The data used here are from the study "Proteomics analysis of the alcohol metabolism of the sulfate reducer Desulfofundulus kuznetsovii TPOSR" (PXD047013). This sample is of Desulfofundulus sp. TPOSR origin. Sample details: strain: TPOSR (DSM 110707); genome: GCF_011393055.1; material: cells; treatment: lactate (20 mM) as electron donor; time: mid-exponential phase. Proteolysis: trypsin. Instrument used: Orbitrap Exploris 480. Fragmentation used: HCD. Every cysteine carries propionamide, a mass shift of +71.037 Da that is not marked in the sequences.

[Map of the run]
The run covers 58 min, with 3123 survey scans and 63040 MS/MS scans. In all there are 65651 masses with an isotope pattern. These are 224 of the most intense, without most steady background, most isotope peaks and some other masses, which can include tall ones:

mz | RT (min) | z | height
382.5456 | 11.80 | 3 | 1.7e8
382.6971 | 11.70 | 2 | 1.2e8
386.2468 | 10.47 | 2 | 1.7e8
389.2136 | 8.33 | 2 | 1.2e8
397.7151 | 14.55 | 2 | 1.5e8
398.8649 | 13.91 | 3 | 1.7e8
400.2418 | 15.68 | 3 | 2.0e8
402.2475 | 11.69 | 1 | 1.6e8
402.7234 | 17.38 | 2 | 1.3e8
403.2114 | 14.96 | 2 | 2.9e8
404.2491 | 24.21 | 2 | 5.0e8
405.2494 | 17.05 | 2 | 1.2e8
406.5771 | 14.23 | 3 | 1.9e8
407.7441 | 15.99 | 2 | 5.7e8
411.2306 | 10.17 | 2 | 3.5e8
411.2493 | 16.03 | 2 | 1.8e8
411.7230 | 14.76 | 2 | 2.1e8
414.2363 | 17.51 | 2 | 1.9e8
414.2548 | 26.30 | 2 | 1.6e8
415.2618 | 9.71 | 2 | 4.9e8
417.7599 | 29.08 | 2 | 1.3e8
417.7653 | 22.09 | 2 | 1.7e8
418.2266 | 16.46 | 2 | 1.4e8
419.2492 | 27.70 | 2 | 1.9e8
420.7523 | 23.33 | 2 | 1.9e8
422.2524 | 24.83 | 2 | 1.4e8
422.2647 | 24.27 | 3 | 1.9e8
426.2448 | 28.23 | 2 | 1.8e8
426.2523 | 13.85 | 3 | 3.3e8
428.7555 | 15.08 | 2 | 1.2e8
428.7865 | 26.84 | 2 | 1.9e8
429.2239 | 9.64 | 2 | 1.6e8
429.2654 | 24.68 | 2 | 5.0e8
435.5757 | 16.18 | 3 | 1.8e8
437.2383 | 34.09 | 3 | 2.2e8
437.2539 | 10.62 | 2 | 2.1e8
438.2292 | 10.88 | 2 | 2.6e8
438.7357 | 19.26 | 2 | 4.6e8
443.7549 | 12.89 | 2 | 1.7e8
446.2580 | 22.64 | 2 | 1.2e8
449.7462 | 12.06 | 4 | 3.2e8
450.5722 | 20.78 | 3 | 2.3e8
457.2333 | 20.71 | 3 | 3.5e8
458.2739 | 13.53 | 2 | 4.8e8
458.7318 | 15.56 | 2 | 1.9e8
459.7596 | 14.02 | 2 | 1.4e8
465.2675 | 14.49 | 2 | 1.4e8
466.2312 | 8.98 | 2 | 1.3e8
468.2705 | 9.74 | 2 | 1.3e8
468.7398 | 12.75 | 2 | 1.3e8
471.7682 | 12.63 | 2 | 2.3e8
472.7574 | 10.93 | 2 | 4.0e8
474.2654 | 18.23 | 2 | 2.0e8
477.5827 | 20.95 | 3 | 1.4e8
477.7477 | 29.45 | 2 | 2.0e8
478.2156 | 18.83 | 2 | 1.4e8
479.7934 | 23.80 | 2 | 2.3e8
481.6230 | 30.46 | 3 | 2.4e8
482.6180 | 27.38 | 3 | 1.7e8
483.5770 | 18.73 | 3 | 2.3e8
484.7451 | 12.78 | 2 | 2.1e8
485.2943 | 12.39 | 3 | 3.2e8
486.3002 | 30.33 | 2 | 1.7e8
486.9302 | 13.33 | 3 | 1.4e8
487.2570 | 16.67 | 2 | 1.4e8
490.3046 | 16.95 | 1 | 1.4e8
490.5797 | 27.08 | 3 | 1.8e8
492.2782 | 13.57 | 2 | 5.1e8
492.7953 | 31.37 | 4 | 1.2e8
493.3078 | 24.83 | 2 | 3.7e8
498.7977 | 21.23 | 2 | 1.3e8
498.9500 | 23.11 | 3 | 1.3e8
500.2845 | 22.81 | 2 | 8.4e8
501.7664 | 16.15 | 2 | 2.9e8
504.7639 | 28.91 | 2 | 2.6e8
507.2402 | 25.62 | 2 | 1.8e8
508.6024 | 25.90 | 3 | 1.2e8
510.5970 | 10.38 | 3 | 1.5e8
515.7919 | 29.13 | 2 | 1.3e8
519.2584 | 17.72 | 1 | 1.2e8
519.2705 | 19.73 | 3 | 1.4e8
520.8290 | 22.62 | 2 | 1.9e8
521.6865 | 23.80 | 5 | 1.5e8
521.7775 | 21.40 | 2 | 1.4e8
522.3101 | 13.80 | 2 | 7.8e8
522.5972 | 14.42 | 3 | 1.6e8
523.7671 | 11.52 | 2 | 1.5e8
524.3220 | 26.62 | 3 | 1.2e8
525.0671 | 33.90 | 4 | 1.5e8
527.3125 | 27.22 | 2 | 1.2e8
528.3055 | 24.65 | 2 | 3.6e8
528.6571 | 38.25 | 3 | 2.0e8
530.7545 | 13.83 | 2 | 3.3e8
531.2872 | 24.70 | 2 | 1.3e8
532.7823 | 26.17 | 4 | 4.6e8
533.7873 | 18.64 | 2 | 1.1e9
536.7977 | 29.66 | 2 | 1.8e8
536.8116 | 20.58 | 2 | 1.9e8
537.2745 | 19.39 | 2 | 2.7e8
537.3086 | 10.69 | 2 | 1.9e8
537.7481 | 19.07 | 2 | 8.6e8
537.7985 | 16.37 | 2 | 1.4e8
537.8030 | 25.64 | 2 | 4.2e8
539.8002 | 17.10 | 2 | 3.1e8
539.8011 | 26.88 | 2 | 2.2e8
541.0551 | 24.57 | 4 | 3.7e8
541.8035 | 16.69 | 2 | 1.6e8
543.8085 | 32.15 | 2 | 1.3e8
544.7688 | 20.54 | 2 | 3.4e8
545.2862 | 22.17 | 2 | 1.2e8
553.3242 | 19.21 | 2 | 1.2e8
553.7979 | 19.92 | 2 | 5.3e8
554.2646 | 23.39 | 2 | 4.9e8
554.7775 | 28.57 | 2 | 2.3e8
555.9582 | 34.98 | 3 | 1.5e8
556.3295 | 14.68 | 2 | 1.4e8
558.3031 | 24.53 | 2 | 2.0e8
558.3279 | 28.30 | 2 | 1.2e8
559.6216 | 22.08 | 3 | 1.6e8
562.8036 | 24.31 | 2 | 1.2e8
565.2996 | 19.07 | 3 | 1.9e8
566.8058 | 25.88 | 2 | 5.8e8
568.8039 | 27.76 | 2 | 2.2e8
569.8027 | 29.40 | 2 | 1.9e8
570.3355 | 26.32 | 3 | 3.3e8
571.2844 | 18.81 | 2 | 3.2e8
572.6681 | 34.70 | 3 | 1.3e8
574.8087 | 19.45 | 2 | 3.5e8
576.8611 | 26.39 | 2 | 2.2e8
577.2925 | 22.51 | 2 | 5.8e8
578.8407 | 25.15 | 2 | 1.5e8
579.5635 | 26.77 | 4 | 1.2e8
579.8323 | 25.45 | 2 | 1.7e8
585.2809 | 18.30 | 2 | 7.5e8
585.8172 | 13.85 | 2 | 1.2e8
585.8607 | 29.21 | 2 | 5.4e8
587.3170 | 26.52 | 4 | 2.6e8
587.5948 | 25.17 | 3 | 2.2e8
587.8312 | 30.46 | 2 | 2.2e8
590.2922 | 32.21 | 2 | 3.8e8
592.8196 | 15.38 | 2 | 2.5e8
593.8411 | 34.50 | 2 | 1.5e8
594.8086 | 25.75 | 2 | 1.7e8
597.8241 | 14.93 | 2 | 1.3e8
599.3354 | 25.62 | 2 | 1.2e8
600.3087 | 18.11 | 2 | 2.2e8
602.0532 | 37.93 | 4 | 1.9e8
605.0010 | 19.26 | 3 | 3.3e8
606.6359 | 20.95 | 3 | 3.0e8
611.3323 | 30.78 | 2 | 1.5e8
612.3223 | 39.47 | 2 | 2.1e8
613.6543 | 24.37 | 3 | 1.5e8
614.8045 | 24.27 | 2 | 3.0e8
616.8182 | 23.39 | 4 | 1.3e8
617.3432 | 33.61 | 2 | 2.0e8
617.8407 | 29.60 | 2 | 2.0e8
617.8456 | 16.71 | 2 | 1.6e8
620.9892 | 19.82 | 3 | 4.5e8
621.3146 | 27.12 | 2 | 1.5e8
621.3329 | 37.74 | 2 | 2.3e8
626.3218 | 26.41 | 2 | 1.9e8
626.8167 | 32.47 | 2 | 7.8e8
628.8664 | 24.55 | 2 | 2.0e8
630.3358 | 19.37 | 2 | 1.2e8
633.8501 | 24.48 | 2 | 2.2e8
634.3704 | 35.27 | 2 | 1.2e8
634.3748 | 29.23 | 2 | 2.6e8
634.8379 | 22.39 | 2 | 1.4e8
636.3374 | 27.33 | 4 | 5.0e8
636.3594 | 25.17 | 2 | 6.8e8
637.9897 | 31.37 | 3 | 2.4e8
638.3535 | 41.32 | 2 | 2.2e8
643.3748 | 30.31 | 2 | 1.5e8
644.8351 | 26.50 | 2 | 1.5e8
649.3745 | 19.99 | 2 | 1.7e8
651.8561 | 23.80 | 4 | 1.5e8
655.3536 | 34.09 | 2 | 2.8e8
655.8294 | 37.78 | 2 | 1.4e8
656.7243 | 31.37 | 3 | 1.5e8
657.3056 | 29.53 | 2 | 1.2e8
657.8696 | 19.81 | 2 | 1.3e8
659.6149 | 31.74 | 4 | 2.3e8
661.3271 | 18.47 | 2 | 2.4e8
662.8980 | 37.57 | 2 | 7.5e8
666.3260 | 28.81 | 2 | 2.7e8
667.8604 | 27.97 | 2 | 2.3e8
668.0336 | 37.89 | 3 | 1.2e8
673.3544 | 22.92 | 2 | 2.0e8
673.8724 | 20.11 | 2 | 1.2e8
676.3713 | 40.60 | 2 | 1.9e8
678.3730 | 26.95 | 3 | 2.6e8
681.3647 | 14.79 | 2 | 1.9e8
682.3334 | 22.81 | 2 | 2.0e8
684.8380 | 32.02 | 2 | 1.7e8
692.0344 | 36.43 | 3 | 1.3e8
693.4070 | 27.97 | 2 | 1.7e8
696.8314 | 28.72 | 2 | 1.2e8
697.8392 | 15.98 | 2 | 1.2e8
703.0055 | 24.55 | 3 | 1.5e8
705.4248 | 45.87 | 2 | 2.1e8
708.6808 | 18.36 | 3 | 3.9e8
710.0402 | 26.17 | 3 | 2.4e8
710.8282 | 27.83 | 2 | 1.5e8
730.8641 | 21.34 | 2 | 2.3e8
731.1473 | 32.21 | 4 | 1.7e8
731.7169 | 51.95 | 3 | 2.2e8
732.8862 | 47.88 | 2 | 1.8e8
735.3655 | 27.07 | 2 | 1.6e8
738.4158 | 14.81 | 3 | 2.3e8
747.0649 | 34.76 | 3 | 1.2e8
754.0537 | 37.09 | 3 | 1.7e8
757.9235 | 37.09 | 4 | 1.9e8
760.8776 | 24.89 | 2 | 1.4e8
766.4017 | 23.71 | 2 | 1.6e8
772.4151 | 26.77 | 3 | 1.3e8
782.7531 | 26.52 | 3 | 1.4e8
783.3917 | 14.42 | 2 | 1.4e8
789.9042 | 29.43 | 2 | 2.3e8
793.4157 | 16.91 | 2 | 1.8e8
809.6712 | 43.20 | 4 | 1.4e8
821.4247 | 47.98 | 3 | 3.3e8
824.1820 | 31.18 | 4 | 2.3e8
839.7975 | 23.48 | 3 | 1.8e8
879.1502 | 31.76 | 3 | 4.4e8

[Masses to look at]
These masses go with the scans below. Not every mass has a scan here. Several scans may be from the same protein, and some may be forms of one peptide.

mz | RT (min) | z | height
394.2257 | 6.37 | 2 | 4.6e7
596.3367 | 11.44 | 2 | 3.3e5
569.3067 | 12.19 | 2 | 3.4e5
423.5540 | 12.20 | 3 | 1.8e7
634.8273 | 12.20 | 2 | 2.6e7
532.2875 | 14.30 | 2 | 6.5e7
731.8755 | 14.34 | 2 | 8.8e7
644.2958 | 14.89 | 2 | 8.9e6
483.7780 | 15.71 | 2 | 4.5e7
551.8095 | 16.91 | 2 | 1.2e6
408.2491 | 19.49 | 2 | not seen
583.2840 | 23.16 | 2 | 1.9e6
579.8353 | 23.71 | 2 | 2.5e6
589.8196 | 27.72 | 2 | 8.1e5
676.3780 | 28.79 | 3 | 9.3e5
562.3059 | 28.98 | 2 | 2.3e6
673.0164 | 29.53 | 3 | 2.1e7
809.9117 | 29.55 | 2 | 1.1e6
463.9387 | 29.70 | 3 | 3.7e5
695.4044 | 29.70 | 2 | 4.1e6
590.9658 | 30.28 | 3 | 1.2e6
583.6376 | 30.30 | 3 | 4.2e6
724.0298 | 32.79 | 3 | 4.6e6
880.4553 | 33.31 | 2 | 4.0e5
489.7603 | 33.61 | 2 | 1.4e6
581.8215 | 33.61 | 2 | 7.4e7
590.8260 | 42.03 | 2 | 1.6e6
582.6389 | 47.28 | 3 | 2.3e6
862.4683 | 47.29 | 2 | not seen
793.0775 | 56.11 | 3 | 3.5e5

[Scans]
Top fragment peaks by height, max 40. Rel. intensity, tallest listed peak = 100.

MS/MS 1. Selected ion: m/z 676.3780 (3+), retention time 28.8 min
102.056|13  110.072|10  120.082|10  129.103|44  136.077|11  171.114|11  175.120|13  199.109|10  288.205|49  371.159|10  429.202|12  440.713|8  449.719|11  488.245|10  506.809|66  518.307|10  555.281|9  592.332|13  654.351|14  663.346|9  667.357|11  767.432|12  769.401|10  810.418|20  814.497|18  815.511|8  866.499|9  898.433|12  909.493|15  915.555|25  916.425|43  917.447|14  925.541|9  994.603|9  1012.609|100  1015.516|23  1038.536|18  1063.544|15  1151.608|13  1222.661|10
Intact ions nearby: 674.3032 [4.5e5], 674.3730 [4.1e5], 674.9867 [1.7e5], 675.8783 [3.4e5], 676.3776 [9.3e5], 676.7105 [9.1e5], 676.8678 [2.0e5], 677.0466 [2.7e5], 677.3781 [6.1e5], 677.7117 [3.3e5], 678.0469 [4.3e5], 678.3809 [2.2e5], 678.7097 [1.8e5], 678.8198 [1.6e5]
Top hit: GKNSTPTTEVPTGDIAVLVK
Confidence: high
Fragment matches:
ion	m/z
imm(E)	102.056
y1-H2O	129.103
int. AV	171.114
int. TP	199.109
int. PTGD	371.159
int. PTTE	429.202
b9-H2O²⁺	449.719
b5	488.245
y10²⁺	506.809
int. PTGDIA	555.281
y8	814.497
b9-H2O	898.433
y9	915.555
b9	916.425
y10-H2O	994.603
y10	1012.609
b10	1015.516
Probable second peptide in the scan: KALEVFYPDIR [z=2] - y1 175.120, y2 288.205, y5 663.346, y6 810.418, y7 909.493, y8 1038.536, b9 1063.544, y9 1151.608

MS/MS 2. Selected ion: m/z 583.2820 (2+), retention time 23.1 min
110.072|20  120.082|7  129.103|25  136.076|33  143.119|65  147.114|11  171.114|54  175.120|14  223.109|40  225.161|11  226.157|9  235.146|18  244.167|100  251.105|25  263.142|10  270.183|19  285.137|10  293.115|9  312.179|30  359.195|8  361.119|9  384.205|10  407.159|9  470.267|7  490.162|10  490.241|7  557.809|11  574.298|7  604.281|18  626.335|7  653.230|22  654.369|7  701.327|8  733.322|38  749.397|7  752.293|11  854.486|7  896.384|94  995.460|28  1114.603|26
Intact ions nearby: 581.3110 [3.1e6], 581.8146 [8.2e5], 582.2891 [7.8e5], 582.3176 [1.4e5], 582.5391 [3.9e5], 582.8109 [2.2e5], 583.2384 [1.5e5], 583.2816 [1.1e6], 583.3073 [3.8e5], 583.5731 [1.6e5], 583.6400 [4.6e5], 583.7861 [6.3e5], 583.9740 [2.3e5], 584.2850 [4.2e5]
Top hit: GLVYENMDPK
Confidence: very high
Fragment matches:
ion	m/z
y1-H2O	129.103
imm(Y)	136.076
a2	143.119
y1	147.114
b2	171.114
y2-H2O	226.157
int. VY-CO	235.146
y2	244.167
int. VY	263.142
b3	270.183
int. YE	293.115
y3	359.195
int. NMD	361.119
int. YEN	407.159
int. ENMD	490.162
y4	490.241
y5	604.281
y6	733.322
y7	896.384
y8	995.460

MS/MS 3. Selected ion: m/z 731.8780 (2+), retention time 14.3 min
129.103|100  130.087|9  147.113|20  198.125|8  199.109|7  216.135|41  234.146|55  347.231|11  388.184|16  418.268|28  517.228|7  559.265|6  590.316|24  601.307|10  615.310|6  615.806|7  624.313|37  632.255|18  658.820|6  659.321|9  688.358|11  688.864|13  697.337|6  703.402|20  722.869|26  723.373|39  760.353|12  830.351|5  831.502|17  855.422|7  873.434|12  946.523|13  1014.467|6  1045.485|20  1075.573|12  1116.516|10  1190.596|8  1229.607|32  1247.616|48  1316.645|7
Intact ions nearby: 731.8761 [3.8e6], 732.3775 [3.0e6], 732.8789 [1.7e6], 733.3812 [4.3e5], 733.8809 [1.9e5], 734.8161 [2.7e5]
Top hit: SKGDEDKLGDALSK
Confidence: very high
Fragment matches:
ion	m/z
y1-H2O	129.103
y1-NH3	130.087
y1	147.113
b2-H2O	198.125
b2-NH3	199.109
b2	216.135
y2	234.146
y3	347.231
b4	388.184
y4	418.268
b5	517.228
y6	590.316
b12²⁺	615.310
b12²⁺ isotope	615.806
y12²⁺	624.313
b6	632.255
b13²⁺	658.820
b13²⁺ isotope	659.321
y13²⁺	688.358
y13²⁺ isotope	688.864
y7	703.402
precursor-H2O²⁺	722.869
precursor-H2O²⁺ isotope	723.373
b7	760.353
y8	831.502
b8-H2O	855.422
b8	873.434
y9	946.523
b10	1045.485
y10	1075.573
b11	1116.516
y11	1190.596
b12	1229.607
y12	1247.616
b13	1316.645

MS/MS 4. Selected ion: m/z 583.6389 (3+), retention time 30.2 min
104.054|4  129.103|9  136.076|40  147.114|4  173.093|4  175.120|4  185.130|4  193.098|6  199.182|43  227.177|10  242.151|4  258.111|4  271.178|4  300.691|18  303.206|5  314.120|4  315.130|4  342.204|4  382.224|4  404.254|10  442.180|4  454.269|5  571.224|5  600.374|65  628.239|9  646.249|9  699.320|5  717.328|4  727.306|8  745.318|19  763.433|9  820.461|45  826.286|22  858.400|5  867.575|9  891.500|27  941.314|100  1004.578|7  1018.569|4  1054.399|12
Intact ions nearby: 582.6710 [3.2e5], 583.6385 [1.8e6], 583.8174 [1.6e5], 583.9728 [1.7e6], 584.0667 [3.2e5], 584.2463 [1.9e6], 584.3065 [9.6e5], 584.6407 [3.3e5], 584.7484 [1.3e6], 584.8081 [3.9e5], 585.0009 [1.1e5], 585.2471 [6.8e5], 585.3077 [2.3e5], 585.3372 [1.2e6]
Top hit: EAMQEGVLAGYPVTGVK
Confidence: very high
Fragment matches:
ion	m/z
imm(M)	104.054
y1-H2O	129.103
imm(Y)	136.076
y1	147.114
a2	173.093
int. LA	185.130
int. LAG	242.151
int. QE	258.111
y6²⁺	300.691
y3	303.206
b3-H2O	314.120
int. QEG	315.130
y7²⁺	382.224
y4	404.254
b4-H2O	442.180
int. PVTGV	454.269
b5-H2O	571.224
y6	600.374
b6-H2O	628.239
b6	646.249
a7	717.328
b7-H2O	727.306
b7	745.318
y7	763.433
y8	820.461
b8	858.400
y9	891.500
y10	1004.578

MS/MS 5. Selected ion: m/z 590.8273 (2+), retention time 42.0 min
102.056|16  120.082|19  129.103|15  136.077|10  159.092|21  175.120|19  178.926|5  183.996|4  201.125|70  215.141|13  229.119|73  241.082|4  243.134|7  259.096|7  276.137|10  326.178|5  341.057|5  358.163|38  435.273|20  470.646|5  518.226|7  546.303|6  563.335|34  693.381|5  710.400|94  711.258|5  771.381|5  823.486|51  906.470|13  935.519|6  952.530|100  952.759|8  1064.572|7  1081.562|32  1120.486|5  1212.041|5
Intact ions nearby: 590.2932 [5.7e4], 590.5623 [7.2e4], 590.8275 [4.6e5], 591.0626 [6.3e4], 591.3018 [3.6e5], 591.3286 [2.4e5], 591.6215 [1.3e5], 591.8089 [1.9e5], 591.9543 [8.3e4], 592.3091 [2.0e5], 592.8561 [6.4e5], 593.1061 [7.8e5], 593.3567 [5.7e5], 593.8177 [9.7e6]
Top hit: VEEIFQFLR
Confidence: very high
Fragment matches:
ion	m/z
imm(E)	102.056
imm(F)	120.082
y1	175.120
a2	201.125
int. EI-CO	215.141
b2	229.119
int. EE-H2O	241.082
int. EI	243.134
int. EE	259.096
int. FQ	276.137
b3	358.163
y3	435.273
y4-NH3	546.303
y4	563.335
y5-NH3	693.381
y5	710.400
y6	823.486
y7	952.530

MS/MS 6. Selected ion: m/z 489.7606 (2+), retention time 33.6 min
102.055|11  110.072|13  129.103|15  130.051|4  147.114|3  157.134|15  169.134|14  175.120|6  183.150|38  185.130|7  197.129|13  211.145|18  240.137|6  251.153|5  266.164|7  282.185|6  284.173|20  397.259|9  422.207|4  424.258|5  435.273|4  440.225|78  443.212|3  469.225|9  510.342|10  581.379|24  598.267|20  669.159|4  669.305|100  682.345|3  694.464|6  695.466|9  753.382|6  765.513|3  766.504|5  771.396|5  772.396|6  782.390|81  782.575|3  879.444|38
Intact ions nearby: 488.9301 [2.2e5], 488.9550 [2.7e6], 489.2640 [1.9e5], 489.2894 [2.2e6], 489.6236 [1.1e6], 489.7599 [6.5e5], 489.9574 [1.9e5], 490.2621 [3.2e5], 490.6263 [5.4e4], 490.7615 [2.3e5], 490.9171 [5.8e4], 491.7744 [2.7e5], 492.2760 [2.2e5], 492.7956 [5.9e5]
Top hit: VPLAEMYR
Confidence: very high
Fragment matches:
ion	m/z
imm(E)	102.055
int. LA-CO	157.134
a2	169.134
y1	175.120
int. PL-CO	183.150
int. LA	185.130
b2	197.129
int. PL	211.145
int. PLA	282.185
y7²⁺	440.225
y3	469.225
y4	598.267
y5	669.305
y6	782.390
y7	879.444

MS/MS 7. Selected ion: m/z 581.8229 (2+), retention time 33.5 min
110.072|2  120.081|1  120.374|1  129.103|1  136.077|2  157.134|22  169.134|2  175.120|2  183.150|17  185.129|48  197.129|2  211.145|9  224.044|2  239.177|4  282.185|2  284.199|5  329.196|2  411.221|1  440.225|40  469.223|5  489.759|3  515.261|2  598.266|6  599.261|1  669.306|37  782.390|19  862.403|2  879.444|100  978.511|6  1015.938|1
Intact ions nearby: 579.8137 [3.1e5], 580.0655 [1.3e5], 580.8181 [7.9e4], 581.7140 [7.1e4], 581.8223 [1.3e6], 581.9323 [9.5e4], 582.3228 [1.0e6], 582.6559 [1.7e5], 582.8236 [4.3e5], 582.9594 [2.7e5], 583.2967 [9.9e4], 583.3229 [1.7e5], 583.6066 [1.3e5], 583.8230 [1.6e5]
Compared with scan 6, the neutral mass is about 184.12 Da heavier. The two peak together, so the shorter may have broken off the longer in the ion source. Recurring here: scan 6's y1, y3, y4, y5, y6, y7 and y7²⁺.
Top hit: ALVPLAEMYR
Confidence: very high
Fragment matches:
ion	m/z
imm(Y)	136.077
a2	157.134
int. VP-CO	169.134
y1	175.120
int. PL-CO	183.150
b2	185.129
int. VP	197.129
int. PL	211.145
int. PLA	282.185
b3	284.199
y7²⁺	440.225
y3	469.223
y8²⁺	489.759
y4	598.266
y5	669.306
y6	782.390
y7	879.444
y8	978.511

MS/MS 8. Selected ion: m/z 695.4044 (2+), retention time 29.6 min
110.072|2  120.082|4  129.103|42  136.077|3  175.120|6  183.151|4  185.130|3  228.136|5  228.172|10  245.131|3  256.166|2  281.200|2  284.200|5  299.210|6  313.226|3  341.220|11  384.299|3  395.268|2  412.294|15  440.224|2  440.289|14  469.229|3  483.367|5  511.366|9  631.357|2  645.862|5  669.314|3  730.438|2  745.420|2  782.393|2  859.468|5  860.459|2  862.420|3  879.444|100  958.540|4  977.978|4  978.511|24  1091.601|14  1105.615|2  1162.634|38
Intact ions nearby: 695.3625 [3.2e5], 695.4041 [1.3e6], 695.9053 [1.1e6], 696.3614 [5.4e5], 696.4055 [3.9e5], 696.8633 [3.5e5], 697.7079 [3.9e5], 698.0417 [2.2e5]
Against scan 7, this peptide measures about 227.16 Da heavier. The peaks in common include scan 7's y1, y3, y5, y6, y7, y7²⁺ and y8. Shifted by that mass: scan 7's b2 to 412.294 (b4 here), b3 to 511.366 (b5 here).
Top hit: VKALVPLAEMYR
Confidence: very high
Fragment matches:
ion	m/z
imm(Y)	136.077
y1	175.120
int. AL	185.130
b2	228.172
b3-H2O	281.200
int. ALV	284.200
b3	299.210
int. KAL	313.226
a4	384.299
b4-NH3	395.268
b4	412.294
y7²⁺	440.224
y3	469.229
a5	483.367
b5	511.366
y11²⁺	645.862
y5	669.314
y6	782.393
y7-NH3	862.420
y7	879.444
y8	978.511
y9	1091.601
y10	1162.634

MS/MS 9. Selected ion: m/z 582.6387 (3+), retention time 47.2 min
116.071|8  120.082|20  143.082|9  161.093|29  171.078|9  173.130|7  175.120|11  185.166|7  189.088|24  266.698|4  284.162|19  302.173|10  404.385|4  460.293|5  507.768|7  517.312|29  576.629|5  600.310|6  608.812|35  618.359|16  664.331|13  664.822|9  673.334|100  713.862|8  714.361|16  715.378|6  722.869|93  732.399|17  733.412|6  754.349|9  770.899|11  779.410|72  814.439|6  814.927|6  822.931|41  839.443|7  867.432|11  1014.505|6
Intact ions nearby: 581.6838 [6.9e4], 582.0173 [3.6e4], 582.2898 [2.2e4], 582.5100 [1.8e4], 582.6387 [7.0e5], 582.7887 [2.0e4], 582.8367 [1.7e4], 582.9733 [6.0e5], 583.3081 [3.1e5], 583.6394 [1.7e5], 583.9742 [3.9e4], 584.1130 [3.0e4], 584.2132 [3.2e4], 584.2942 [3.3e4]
Top hit: TSLVEAMLFNTGAITR with a sodium ion in place of a proton (+21.982 Da) (unlocalised)
Confidence: high
Fragment matches:
ion	m/z
imm(F)	120.082
a2	161.093
b2-H2O	171.078
y1	175.120
b2	189.088
b3-H2O	284.162
b3	302.173
y4	460.293
y5	517.312
precursor-H2O³⁺	576.629
y6	618.359
y12-H2O²⁺	664.331
y12-NH3²⁺	664.822
y12²⁺	673.334
y13-H2O²⁺	713.862
y13-NH3²⁺	714.361
y7-NH3	715.378
y13²⁺	722.869
y7	732.399
b7	754.349
y14-NH3²⁺	770.899
y14²⁺	779.410
y15²⁺	822.931
b8	867.432
b9	1014.505

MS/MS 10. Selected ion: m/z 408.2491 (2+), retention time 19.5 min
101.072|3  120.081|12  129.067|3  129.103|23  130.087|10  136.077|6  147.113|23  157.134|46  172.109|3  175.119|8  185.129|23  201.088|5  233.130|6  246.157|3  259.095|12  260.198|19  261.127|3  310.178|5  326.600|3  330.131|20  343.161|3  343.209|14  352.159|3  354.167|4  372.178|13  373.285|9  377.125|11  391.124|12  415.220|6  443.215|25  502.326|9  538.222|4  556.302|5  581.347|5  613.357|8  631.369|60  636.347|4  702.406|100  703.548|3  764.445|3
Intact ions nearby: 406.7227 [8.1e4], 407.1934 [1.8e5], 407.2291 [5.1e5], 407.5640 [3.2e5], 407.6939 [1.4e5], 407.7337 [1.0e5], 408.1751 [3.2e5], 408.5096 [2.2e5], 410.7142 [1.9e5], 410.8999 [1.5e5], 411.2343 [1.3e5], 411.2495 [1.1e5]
Top hit: LAEEIIK
Confidence: high
Fragment matches:
ion	m/z
y1-H2O	129.103
y1-NH3	130.087
y1	147.113
a2	157.134
b2	185.129
int. AE	201.088
int. EE	259.095
y2	260.198
int. AEE	330.131
int. EEI-H2O	354.167
int. EEI	372.178
y3	373.285
a4	415.220
b4	443.215
y4	502.326
b5	556.302
y5-H2O	613.357
y5	631.369
y6	702.406

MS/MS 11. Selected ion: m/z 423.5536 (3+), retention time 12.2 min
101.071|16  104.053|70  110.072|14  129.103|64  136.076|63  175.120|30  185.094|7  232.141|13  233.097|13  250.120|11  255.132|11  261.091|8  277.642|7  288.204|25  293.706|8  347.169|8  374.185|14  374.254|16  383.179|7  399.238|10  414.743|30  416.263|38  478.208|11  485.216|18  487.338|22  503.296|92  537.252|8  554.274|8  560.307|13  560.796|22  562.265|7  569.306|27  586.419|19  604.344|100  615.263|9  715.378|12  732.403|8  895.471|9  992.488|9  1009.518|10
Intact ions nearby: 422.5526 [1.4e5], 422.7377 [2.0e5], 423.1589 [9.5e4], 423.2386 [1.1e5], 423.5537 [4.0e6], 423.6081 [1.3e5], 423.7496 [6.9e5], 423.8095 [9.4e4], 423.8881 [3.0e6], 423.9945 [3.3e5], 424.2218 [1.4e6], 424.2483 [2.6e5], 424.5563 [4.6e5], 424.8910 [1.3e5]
Top hit: MKNYQTSQIR
Confidence: very high
Fragment matches:
ion	m/z
imm(Q)	101.071
imm(M)	104.053
imm(Y)	136.076
y1	175.120
y2	288.204
b3	374.185
y3-NH3	399.238
y3	416.263
y4	503.296
b4	537.252
y9-H2O²⁺	560.307
y9-NH3²⁺	560.796
y9²⁺	569.306
y5	604.344
y6-NH3	715.378
y6	732.403
y7	895.471
y8-NH3	992.488
y8	1009.518

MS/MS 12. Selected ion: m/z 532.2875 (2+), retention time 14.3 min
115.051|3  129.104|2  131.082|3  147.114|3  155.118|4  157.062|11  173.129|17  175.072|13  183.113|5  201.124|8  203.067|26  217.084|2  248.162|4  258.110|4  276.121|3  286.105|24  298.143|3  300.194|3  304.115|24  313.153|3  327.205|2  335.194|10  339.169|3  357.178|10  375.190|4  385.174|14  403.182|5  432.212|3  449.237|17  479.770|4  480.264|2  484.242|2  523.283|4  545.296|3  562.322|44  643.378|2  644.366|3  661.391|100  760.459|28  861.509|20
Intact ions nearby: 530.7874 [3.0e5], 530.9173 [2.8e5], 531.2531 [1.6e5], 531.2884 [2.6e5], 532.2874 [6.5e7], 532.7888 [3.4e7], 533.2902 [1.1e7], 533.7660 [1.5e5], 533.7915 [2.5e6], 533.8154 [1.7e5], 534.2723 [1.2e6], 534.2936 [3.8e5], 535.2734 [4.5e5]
Top hit: SDTVVLNSTK
Confidence: very high
Fragment matches:
ion	m/z
y1-H2O	129.104
y1	147.114
int. TV-CO	173.129
a2	175.072
int. TV-H2O	183.113
int. TV	201.124
b2	203.067
int. DT	217.084
y2	248.162
a3	276.121
b3-H2O	286.105
int. TVV	300.194
b3	304.115
int. VLN	327.205
y3	335.194
a4	375.190
b4-H2O	385.174
b4	403.182
y4-NH3	432.212
y4	449.237
y9-H2O²⁺	479.770
b5-H2O	484.242
precursor-H2O²⁺	523.283
y5-NH3	545.296
y5	562.322
y6-H2O	643.378
y6-NH3	644.366
y6	661.391
y7	760.459
y8	861.509

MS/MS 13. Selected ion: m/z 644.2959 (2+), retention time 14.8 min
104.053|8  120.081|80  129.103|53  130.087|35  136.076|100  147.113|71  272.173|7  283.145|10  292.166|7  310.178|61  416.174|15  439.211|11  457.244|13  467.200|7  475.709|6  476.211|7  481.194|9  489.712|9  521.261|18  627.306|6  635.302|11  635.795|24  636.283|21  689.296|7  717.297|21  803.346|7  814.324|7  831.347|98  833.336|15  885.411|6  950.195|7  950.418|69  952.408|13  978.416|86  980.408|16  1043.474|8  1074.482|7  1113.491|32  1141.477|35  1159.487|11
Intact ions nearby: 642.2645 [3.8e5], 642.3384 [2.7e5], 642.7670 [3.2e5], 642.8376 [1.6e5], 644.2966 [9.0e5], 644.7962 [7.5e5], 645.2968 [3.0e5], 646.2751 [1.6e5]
Top hit: MDRENANFYK
Confidence: very high
Fragment matches:
ion	m/z
imm(M)	104.053
imm(F)	120.081
y1-H2O	129.103
y1-NH3	130.087
imm(Y)	136.076
y1	147.113
y2-H2O	292.166
y2	310.178
b7²⁺	416.174
y3	457.244
b8-NH3²⁺	481.194
b8²⁺	489.712
y8²⁺	521.261
b6	717.297
a7	803.346
b7-NH3	814.324
b7	831.347
y7	885.411
a8	950.418
b8	978.416
b9	1141.477

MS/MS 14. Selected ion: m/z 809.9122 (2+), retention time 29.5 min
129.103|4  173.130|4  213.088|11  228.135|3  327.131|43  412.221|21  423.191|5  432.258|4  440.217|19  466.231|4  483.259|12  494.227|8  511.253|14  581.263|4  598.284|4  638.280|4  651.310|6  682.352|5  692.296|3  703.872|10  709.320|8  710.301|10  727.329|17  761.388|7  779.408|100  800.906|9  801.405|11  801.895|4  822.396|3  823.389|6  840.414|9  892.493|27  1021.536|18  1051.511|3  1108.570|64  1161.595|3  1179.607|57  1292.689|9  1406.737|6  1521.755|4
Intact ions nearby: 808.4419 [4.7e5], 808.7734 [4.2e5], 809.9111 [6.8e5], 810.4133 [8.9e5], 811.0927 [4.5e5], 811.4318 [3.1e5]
Top hit: PDNLASEIPSYREK
Confidence: very high
Fragment matches:
ion	m/z
y1-H2O	129.103
b2	213.088
int. NL	228.135
b3	327.131
a4	412.221
b4-NH3	423.191
y3	432.258
b4	440.217
a5	483.259
b5-NH3	494.227
b5	511.253
b6-NH3	581.263
b6	598.284
y5	682.352
y12²⁺	703.872
b7-H2O	709.320
b7-NH3	710.301
b7	727.329
y13²⁺	761.388
y6	779.408
precursor-H2O²⁺	800.906
precursor-NH3²⁺	801.405
b8-H2O	822.396
b8-NH3	823.389
b8	840.414
y7	892.493
y8	1021.536
y9	1108.570
y10-H2O	1161.595
y10	1179.607
y11	1292.689
y12	1406.737
y13	1521.755

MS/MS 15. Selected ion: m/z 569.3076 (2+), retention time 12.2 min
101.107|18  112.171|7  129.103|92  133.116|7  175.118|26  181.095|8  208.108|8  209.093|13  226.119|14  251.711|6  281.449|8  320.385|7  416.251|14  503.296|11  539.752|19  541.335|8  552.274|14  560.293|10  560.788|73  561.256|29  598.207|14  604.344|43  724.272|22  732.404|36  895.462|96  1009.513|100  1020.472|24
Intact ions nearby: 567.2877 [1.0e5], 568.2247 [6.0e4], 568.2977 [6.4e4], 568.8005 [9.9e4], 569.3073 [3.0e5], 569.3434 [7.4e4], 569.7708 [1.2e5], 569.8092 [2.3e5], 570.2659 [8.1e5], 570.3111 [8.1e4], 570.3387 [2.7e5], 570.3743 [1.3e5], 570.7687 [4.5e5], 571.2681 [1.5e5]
Relative to scan 11, the neutral mass is about 131.04 Da lighter. The peaks in common include that scan's y1, y4, y5, y6, y7 and y8.
Top hit: KNYQTSQIR
Confidence: very high
Fragment matches:
ion	m/z
a1	101.107
y1	175.118
b2-NH3	226.119
y4	503.296
precursor-NH3²⁺	560.788
y5	604.344
y6	732.404
y7	895.462
y8	1009.513

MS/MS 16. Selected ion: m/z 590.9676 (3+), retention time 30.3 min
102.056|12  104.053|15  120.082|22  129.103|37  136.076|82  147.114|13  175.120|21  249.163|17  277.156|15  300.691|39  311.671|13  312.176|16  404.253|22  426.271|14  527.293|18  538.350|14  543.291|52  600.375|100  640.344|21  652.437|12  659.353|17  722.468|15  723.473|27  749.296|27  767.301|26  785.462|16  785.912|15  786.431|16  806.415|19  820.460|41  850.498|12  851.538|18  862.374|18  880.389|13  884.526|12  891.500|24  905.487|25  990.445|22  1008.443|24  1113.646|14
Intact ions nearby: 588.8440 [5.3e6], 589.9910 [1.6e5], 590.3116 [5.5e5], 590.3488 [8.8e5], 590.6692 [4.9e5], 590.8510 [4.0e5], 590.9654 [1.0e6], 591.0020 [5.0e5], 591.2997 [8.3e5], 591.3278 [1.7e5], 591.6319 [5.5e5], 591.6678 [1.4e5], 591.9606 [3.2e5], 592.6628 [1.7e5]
Compared with scan 4, the neutral mass is about 21.99 Da heavier. Shared peaks include scan 4's y1, y4, y6, y6²⁺, y8 and y9. Moved by the same mass: scan 4's b7 to 767.301, b8 to 880.389.
Top hit: EAMQEGVLAGYPVTGVK with a sodium ion in place of a proton (+21.982 Da); the site is not settled
Confidence: high
Fragment matches:
ion	m/z
a1	102.056
imm(M)	104.053
y1-H2O	129.103
imm(Y)	136.076
y1	147.114
y6²⁺	300.691
y4	404.253
y6	600.375
b7-H2O	749.296
b7	767.301
y15²⁺	785.912
y8	820.460
b8-H2O	862.374
b8	880.389
y9	891.500
b10-H2O	990.445
b10	1008.443

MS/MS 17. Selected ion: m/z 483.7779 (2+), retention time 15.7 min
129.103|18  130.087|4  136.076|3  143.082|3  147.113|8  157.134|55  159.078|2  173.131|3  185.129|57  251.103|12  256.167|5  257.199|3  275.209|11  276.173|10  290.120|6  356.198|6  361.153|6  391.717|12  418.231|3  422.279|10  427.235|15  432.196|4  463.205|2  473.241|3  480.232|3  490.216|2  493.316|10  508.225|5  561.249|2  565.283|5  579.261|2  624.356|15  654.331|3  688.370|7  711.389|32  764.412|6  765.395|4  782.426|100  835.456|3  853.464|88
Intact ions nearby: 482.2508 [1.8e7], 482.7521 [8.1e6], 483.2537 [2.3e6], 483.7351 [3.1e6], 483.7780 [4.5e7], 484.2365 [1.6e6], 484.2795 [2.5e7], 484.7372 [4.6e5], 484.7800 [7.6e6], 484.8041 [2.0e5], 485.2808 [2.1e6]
Top hit: IAASMAFKK
Confidence: very high
Fragment matches:
ion	m/z
y1-H2O	129.103
y1-NH3	130.087
int. AA	143.082
y1	147.113
a2	157.134
int. AS	159.078
b2	185.129
b3	256.167
y2-H2O	257.199
y2	275.209
int. FK	276.173
int. ASM	290.120
y6²⁺	356.198
int. AASM	361.153
y7²⁺	391.717
y8-H2O²⁺	418.231
y3	422.279
y8²⁺	427.235
y4	493.316
y5	624.356
y6	711.389
y7-H2O	764.412
y7-NH3	765.395
y7	782.426
y8-H2O	835.456
y8	853.464

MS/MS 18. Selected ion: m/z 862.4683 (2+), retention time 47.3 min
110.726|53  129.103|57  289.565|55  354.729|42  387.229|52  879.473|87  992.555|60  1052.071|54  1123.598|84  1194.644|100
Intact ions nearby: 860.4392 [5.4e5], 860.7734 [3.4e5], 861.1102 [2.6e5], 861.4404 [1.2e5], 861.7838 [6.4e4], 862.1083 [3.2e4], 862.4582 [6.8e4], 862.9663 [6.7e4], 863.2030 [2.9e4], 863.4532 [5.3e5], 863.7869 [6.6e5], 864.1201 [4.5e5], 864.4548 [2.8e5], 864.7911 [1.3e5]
Top hit: TSLVEAMLFNTGAITR
Confidence: high
Fragment matches:
ion	m/z
y8	879.473
y9	992.555
y10	1123.598
y11	1194.644

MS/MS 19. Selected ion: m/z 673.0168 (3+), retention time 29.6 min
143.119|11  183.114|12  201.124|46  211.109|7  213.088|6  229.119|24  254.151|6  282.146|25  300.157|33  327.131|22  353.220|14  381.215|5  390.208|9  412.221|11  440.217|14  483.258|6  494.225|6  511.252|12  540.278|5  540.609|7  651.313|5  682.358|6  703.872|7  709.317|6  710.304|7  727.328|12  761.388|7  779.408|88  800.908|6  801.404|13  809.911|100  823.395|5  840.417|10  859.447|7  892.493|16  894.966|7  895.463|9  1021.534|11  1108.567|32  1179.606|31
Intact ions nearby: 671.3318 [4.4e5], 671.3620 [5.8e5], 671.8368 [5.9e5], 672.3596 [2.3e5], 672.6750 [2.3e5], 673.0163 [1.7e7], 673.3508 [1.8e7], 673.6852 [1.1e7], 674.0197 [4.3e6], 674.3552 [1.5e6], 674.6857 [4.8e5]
Relative to scan 14, this peptide measures about 398.22 Da heavier. The two peak together, so the shorter may have broken off the longer in the ion source. The peaks in common include that scan's y5, y6, y7, y8, y9, y10, y12²⁺ and y13²⁺.
Top hit: EVAVPDNLASEIPSYREK
Confidence: very high
Fragment matches:
ion	m/z
a2	201.124
b2-H2O	211.109
int. PD	213.088
b2	229.119
b3-H2O	282.146
b3	300.157
int. PDN	327.131
b4-H2O	381.215
y6²⁺	390.208
int. PDNL	440.217
int. PDNLA	511.252
y5	682.358
y12²⁺	703.872
y13²⁺	761.388
y6	779.408
y14-H2O²⁺	800.908
y14-NH3²⁺	801.404
y14²⁺	809.911
y15²⁺	859.447
y7	892.493
y16²⁺	894.966
y16²⁺ isotope	895.463
y8	1021.534
y9	1108.567
y10	1179.606

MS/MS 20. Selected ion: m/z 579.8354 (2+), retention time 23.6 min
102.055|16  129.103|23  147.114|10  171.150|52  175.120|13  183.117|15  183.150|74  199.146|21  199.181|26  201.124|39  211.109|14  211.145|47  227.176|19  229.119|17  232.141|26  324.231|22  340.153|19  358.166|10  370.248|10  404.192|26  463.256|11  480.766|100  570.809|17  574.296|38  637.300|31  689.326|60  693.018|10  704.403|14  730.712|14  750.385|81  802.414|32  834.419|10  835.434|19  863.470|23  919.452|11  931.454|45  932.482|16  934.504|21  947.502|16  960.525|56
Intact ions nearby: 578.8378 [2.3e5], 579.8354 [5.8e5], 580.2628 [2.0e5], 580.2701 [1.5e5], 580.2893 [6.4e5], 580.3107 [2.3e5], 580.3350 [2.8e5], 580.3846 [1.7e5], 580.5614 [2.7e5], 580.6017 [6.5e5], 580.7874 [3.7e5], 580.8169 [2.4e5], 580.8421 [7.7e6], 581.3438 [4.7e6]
Top hit: VVPILCGSATK
Confidence: very high
Fragment matches:
ion	m/z
y1-H2O	129.103
y1	147.114
a2	171.150
b2	199.146
int. PIL	324.231
y5	463.256
y9²⁺	480.766
y6	637.300
y7	750.385
y8	863.470
y9	960.525

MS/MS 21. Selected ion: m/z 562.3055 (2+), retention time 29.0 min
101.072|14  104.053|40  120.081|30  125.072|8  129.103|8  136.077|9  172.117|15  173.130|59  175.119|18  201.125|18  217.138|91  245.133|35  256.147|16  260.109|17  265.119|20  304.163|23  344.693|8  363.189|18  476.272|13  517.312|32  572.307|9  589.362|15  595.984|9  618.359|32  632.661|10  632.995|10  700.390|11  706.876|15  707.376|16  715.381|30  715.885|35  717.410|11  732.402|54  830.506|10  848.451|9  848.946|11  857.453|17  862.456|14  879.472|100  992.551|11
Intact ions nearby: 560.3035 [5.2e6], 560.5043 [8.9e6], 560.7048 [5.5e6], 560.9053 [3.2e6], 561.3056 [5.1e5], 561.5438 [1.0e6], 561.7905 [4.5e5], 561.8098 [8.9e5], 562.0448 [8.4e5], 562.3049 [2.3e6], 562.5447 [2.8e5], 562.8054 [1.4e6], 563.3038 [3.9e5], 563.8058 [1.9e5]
Against scan 9, the neutral mass is about 622.30 Da lighter. Recurring here: that scan's y1, y5, y6 and y7. Shifted by that mass: scan 9's b8 to 245.133 (b2 here).
Top hit: MLFNTGAITR
Confidence: very high
Fragment matches:
ion	m/z
imm(M)	104.053
imm(F)	120.081
y1	175.119
a2	217.138
b2	245.133
y5	517.312
y6	618.359
y7-NH3	715.381
y7	732.402
y8	879.472
y9	992.551

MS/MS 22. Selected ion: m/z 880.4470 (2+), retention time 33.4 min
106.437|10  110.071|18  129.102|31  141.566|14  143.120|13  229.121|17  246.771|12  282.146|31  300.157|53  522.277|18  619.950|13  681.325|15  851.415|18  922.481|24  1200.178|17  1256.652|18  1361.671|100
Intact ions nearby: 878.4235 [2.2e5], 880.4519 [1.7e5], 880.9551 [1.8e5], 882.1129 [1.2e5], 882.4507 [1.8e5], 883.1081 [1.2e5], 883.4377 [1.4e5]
Compared with scan 19, the neutral mass is about 257.15 Da lighter. The peaks in common include that scan's b2 and b3. Moved by the same mass: that scan's y9 to 851.415 (y7 here).
Top hit: EVAVPDNLASEIPSYR
Confidence: high
Fragment matches:
ion	m/z
b2	229.121
b3-H2O	282.146
b3	300.157
y4	522.277
y7	851.415
y8	922.481
y12	1361.671

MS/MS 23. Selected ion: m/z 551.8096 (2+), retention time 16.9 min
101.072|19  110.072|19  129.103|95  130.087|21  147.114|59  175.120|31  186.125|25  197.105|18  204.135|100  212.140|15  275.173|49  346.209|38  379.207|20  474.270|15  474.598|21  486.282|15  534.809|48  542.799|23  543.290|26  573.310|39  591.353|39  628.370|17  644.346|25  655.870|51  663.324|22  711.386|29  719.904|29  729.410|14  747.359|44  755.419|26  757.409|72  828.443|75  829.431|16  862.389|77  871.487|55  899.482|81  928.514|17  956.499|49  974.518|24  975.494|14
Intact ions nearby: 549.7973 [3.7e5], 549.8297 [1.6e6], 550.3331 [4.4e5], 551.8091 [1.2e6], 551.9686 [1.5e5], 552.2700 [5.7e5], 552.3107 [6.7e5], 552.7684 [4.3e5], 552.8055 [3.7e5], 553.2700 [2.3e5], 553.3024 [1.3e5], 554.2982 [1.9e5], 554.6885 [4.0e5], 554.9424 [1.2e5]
Top hit: GRILGMEAAGK
Confidence: very high
Fragment matches:
ion	m/z
y1-H2O	129.103
y1-NH3	130.087
y1	147.114
y2-H2O	186.125
b2-NH3	197.105
y2	204.135
y3	275.173
y4	346.209
b7²⁺	379.207
precursor-H2O²⁺	542.799
precursor-NH3²⁺	543.290
a7	729.410
b7	757.409
b8	828.443
a9	871.487
b9	899.482
b10	956.499

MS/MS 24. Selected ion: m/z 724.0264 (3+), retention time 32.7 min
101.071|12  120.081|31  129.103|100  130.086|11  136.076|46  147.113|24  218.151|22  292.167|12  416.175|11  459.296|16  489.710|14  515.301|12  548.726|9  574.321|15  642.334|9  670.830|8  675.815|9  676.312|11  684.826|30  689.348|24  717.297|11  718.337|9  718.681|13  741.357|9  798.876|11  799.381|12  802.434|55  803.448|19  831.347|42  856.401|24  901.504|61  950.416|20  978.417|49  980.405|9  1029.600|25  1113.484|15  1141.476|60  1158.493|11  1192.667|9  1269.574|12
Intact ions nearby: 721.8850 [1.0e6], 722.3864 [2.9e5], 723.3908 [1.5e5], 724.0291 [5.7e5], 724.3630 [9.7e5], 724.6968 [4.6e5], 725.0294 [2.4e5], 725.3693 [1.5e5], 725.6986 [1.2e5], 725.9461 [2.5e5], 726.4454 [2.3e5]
Against scan 13, the neutral mass is about 882.48 Da heavier. The peaks in common include scan 13's b6, b7, b7²⁺, b8, b8²⁺, b9 and y1. Moved by the same mass: scan 13's y2 to 1192.667 (y10 here).
Top hit: MDRENANFYKVLDDLQAK
Confidence: very high
Fragment matches:
ion	m/z
imm(Q)	101.071
imm(F)	120.081
y1-H2O	129.103
y1-NH3	130.086
imm(Y)	136.076
y1	147.113
y2	218.151
int. YK	292.167
b7²⁺	416.175
y4	459.296
b8²⁺	489.710
y9²⁺	515.301
y5	574.321
b11-H2O²⁺	675.815
b11-NH3²⁺	676.312
b11²⁺	684.826
y6	689.348
b6	717.297
b13²⁺	798.876
b13²⁺ isotope	799.381
y7	802.434
b7	831.347
b14²⁺	856.401
y8	901.504
a8	950.416
b8	978.417
y9	1029.600
a9	1113.484
b9	1141.476
y10	1192.667
b10	1269.574

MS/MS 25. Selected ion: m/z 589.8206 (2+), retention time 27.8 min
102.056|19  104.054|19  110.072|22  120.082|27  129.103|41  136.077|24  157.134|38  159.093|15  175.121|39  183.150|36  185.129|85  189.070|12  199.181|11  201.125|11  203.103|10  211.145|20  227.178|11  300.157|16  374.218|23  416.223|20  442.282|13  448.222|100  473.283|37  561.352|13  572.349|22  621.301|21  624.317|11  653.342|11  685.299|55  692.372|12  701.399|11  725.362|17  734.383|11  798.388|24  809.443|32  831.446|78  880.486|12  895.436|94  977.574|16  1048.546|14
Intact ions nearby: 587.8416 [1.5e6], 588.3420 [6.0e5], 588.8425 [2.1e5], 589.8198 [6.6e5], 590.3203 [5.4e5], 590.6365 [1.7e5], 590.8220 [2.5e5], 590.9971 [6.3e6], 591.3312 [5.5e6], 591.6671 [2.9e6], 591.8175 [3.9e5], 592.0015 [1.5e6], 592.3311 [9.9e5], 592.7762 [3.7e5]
Compared with scan 7, the neutral mass is about 16.00 Da heavier. The peaks in common include scan 7's b2 and y1. Shifted by that mass, divided by the ion's charge: scan 7's y5 to 685.299, y6 to 798.388, y7 to 895.436, y7²⁺ to 448.222.
Top hit: ALVPLAEM(+15.99)YR
Confidence: very high
Fragment matches:
ion	m/z
imm(E)	102.056
imm(M)	104.054
imm(Y)	136.077
a2	157.134
y1	175.121
int. PL-CO	183.150
b2	185.129
int. PL	211.145
y7-CH4SO²⁺	416.223
y7²⁺	448.222
y5-CH4SO	621.301
y5	685.299
y6-CH4SO	734.383
y6	798.388
y7	895.436

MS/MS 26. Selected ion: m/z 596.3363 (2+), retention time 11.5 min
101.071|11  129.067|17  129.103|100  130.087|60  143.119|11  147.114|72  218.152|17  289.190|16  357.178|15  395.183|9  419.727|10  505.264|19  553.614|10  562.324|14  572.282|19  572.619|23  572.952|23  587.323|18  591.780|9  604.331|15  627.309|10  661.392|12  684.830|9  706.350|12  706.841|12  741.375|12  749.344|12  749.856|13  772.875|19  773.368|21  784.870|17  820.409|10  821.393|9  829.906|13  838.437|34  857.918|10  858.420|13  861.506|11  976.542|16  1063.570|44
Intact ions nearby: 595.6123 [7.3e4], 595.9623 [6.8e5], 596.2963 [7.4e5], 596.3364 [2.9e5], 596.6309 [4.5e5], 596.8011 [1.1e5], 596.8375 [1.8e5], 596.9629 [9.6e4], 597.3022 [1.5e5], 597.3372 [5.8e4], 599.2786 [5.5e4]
Compared with scan 12, this peptide measures about 128.10 Da heavier. Shared peaks include scan 12's y1, y5, y6 and y8.
Top hit: KSDTVVLNSTK
Confidence: very high
Fragment matches:
ion	m/z
y1-H2O	129.103
y1-NH3	130.087
y1	147.114
y5	562.324
y6	661.392
y8	861.506
y9	976.542
y10	1063.570

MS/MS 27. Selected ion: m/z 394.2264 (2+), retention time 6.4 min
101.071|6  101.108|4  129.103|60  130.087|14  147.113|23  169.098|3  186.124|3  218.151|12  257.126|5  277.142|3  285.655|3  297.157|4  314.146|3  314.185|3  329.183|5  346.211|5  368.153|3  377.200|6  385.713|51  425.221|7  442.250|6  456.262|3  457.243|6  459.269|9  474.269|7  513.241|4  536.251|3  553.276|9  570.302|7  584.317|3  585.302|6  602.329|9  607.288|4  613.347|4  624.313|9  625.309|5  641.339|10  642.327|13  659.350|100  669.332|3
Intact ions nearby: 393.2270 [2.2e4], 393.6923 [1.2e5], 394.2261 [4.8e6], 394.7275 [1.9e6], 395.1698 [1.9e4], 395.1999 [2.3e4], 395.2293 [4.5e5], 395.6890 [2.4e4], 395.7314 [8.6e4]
Top hit: KGQQQAK
Confidence: very high
Fragment matches:
ion	m/z
imm(Q)	101.071
a1	101.108
y1-H2O	129.103
y1-NH3	130.087
y1	147.113
b2-NH3	169.098
b2	186.124
y2	218.151
int. QQ	257.126
b5-NH3²⁺	277.142
b5²⁺	285.655
b3-NH3	297.157
int. GQQ	314.146
b3	314.185
y3-NH3	329.183
y3	346.211
precursor-NH3²⁺	385.713
b4-NH3	425.221
y4-NH3	457.243
y4	474.269
b5-NH3	553.276
b5	570.302
y5-NH3	585.302
y5	602.329
a6	613.347
b6-NH3	624.313
b6	641.339
y6-NH3	642.327
y6	659.350

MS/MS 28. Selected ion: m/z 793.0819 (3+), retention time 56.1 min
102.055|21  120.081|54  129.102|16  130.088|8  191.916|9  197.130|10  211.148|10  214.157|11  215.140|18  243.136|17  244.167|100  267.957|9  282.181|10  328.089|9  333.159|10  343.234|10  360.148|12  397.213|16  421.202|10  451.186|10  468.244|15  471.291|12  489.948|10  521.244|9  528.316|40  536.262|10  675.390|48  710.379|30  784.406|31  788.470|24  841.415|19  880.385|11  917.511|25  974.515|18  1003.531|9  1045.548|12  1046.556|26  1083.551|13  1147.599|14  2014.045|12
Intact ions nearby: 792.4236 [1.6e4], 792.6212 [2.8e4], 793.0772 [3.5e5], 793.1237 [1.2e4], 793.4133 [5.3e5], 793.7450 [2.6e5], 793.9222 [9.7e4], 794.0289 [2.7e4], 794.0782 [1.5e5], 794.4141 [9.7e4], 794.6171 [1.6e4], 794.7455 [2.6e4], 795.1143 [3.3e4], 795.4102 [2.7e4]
Top hit: LEPLADAPFEFTEEIFGGAVPK
Confidence: high
Fragment matches:
ion	m/z
imm(E)	102.055
imm(F)	120.081
y1-H2O	129.102
y1-NH3	130.088
int. VP	197.130
a2	215.140
b2	243.136
y2	244.167
int. PLA	282.181
int. FGGA	333.159
y3	343.234
int. PLAD	397.213
int. PLADA	468.244
y5	471.291
int. PFEF	521.244
y6	528.316
y7	675.390
b7	710.379
y8	788.470
y9	917.511
y10	1046.556
b10	1083.551
y11	1147.599

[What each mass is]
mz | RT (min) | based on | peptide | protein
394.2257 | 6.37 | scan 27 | KGQQQAK | Elongation factor G (A0A1M6DGA6)
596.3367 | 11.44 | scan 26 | KSDTVVLNSTK | Elongation factor G (A0A1M6DGA6)
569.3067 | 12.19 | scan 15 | KNYQTSQIR | Elongation factor G (A0A1M6DGA6)
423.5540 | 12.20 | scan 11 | MKNYQTSQIR | Elongation factor G (A0A1M6DGA6)
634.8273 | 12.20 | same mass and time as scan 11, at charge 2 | MKNYQTSQIR | Elongation factor G (A0A1M6DGA6)
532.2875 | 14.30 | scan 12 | SDTVVLNSTK | Elongation factor G (A0A1M6DGA6)
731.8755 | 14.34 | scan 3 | SKGDEDKLGDALSK | Elongation factor G (A0A1M6DGA6)
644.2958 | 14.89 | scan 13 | MDRENANFYK | Elongation factor G (A0A1M6DGA6)
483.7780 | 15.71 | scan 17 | IAASMAFKK | Elongation factor G (A0A1M6DGA6)
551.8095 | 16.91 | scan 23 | GRILGMEAAGK | Elongation factor G (A0A1M6DGA6)
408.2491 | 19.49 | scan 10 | LAEEIIK | Elongation factor G (A0A1M6DGA6)
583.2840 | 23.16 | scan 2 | GLVYENMDPK | atpB
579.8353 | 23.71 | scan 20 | VVPILCGSATK | Elongation factor G (A0A1M6DGA6)
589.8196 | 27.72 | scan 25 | ALVPLAEM(+15.99)YR | Elongation factor G (A0A1M6DGA6)
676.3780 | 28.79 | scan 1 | GKNSTPTTEVPTGDIAVLVK | Elongation factor G (A0A1M6DGA6)
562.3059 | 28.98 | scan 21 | MLFNTGAITR | Elongation factor G (A0A1M6DGA6)
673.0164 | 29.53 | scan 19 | EVAVPDNLASEIPSYREK | Elongation factor G (A0A1M6DGA6)
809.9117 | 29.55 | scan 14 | PDNLASEIPSYREK | Elongation factor G (A0A1M6DGA6)
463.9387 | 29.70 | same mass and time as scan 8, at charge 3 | VKALVPLAEMYR | Elongation factor G (A0A1M6DGA6)
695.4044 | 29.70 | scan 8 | VKALVPLAEMYR | Elongation factor G (A0A1M6DGA6)
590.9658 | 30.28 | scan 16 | EAMQEGVLAGYPVTGVK with a sodium ion in place of a proton (+21.982 Da); the site is not settled | Elongation factor G (A0A1M6DGA6)
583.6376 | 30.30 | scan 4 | EAMQEGVLAGYPVTGVK | Elongation factor G (A0A1M6DGA6)
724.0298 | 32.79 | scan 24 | MDRENANFYKVLDDLQAK | Elongation factor G (A0A1M6DGA6)
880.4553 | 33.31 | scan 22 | EVAVPDNLASEIPSYR | Elongation factor G (A0A1M6DGA6)
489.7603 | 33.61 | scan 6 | VPLAEMYR | Elongation factor G (A0A1M6DGA6)
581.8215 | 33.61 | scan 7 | ALVPLAEMYR | Elongation factor G (A0A1M6DGA6)
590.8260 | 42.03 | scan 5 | VEEIFQFLR | atpB
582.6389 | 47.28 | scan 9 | TSLVEAMLFNTGAITR and a sodium ion in place of a proton (+21.982 Da), position not fixed by the fragments | Elongation factor G (A0A1M6DGA6)
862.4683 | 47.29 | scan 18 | TSLVEAMLFNTGAITR | Elongation factor G (A0A1M6DGA6)
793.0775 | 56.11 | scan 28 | LEPLADAPFEFTEEIFGGAVPK | Elongation factor G (A0A1M6DGA6)

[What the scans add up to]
- Scans 1, 3, 4, 6, 7, 8, 9, 10, 11, 12, 13, 14, 15, 16, 17, 18, 19, 20, 21, 22, 23, 24, 25, 26, 27 and 28: 23 peptides of Elongation factor G (SAMN02745219_00901, A0A1M6DGA6, Desulfofundulus thermosubterraneus). These scans cover residues 1-10, 23-38, 136-153, 192-209, 249-259, 312-322, 336-355, 392-405, 489-510, 522-538, 558-572, 603-613, 617-628 and 657-663 of its 673 residues.
- Scans 2 and 5: 2 peptides of ATP synthase subunit a (atpB, A0A1M6HNL8, Desulfofundulus thermosubterraneus). These scans cover residues 71-89 of its 246 residues.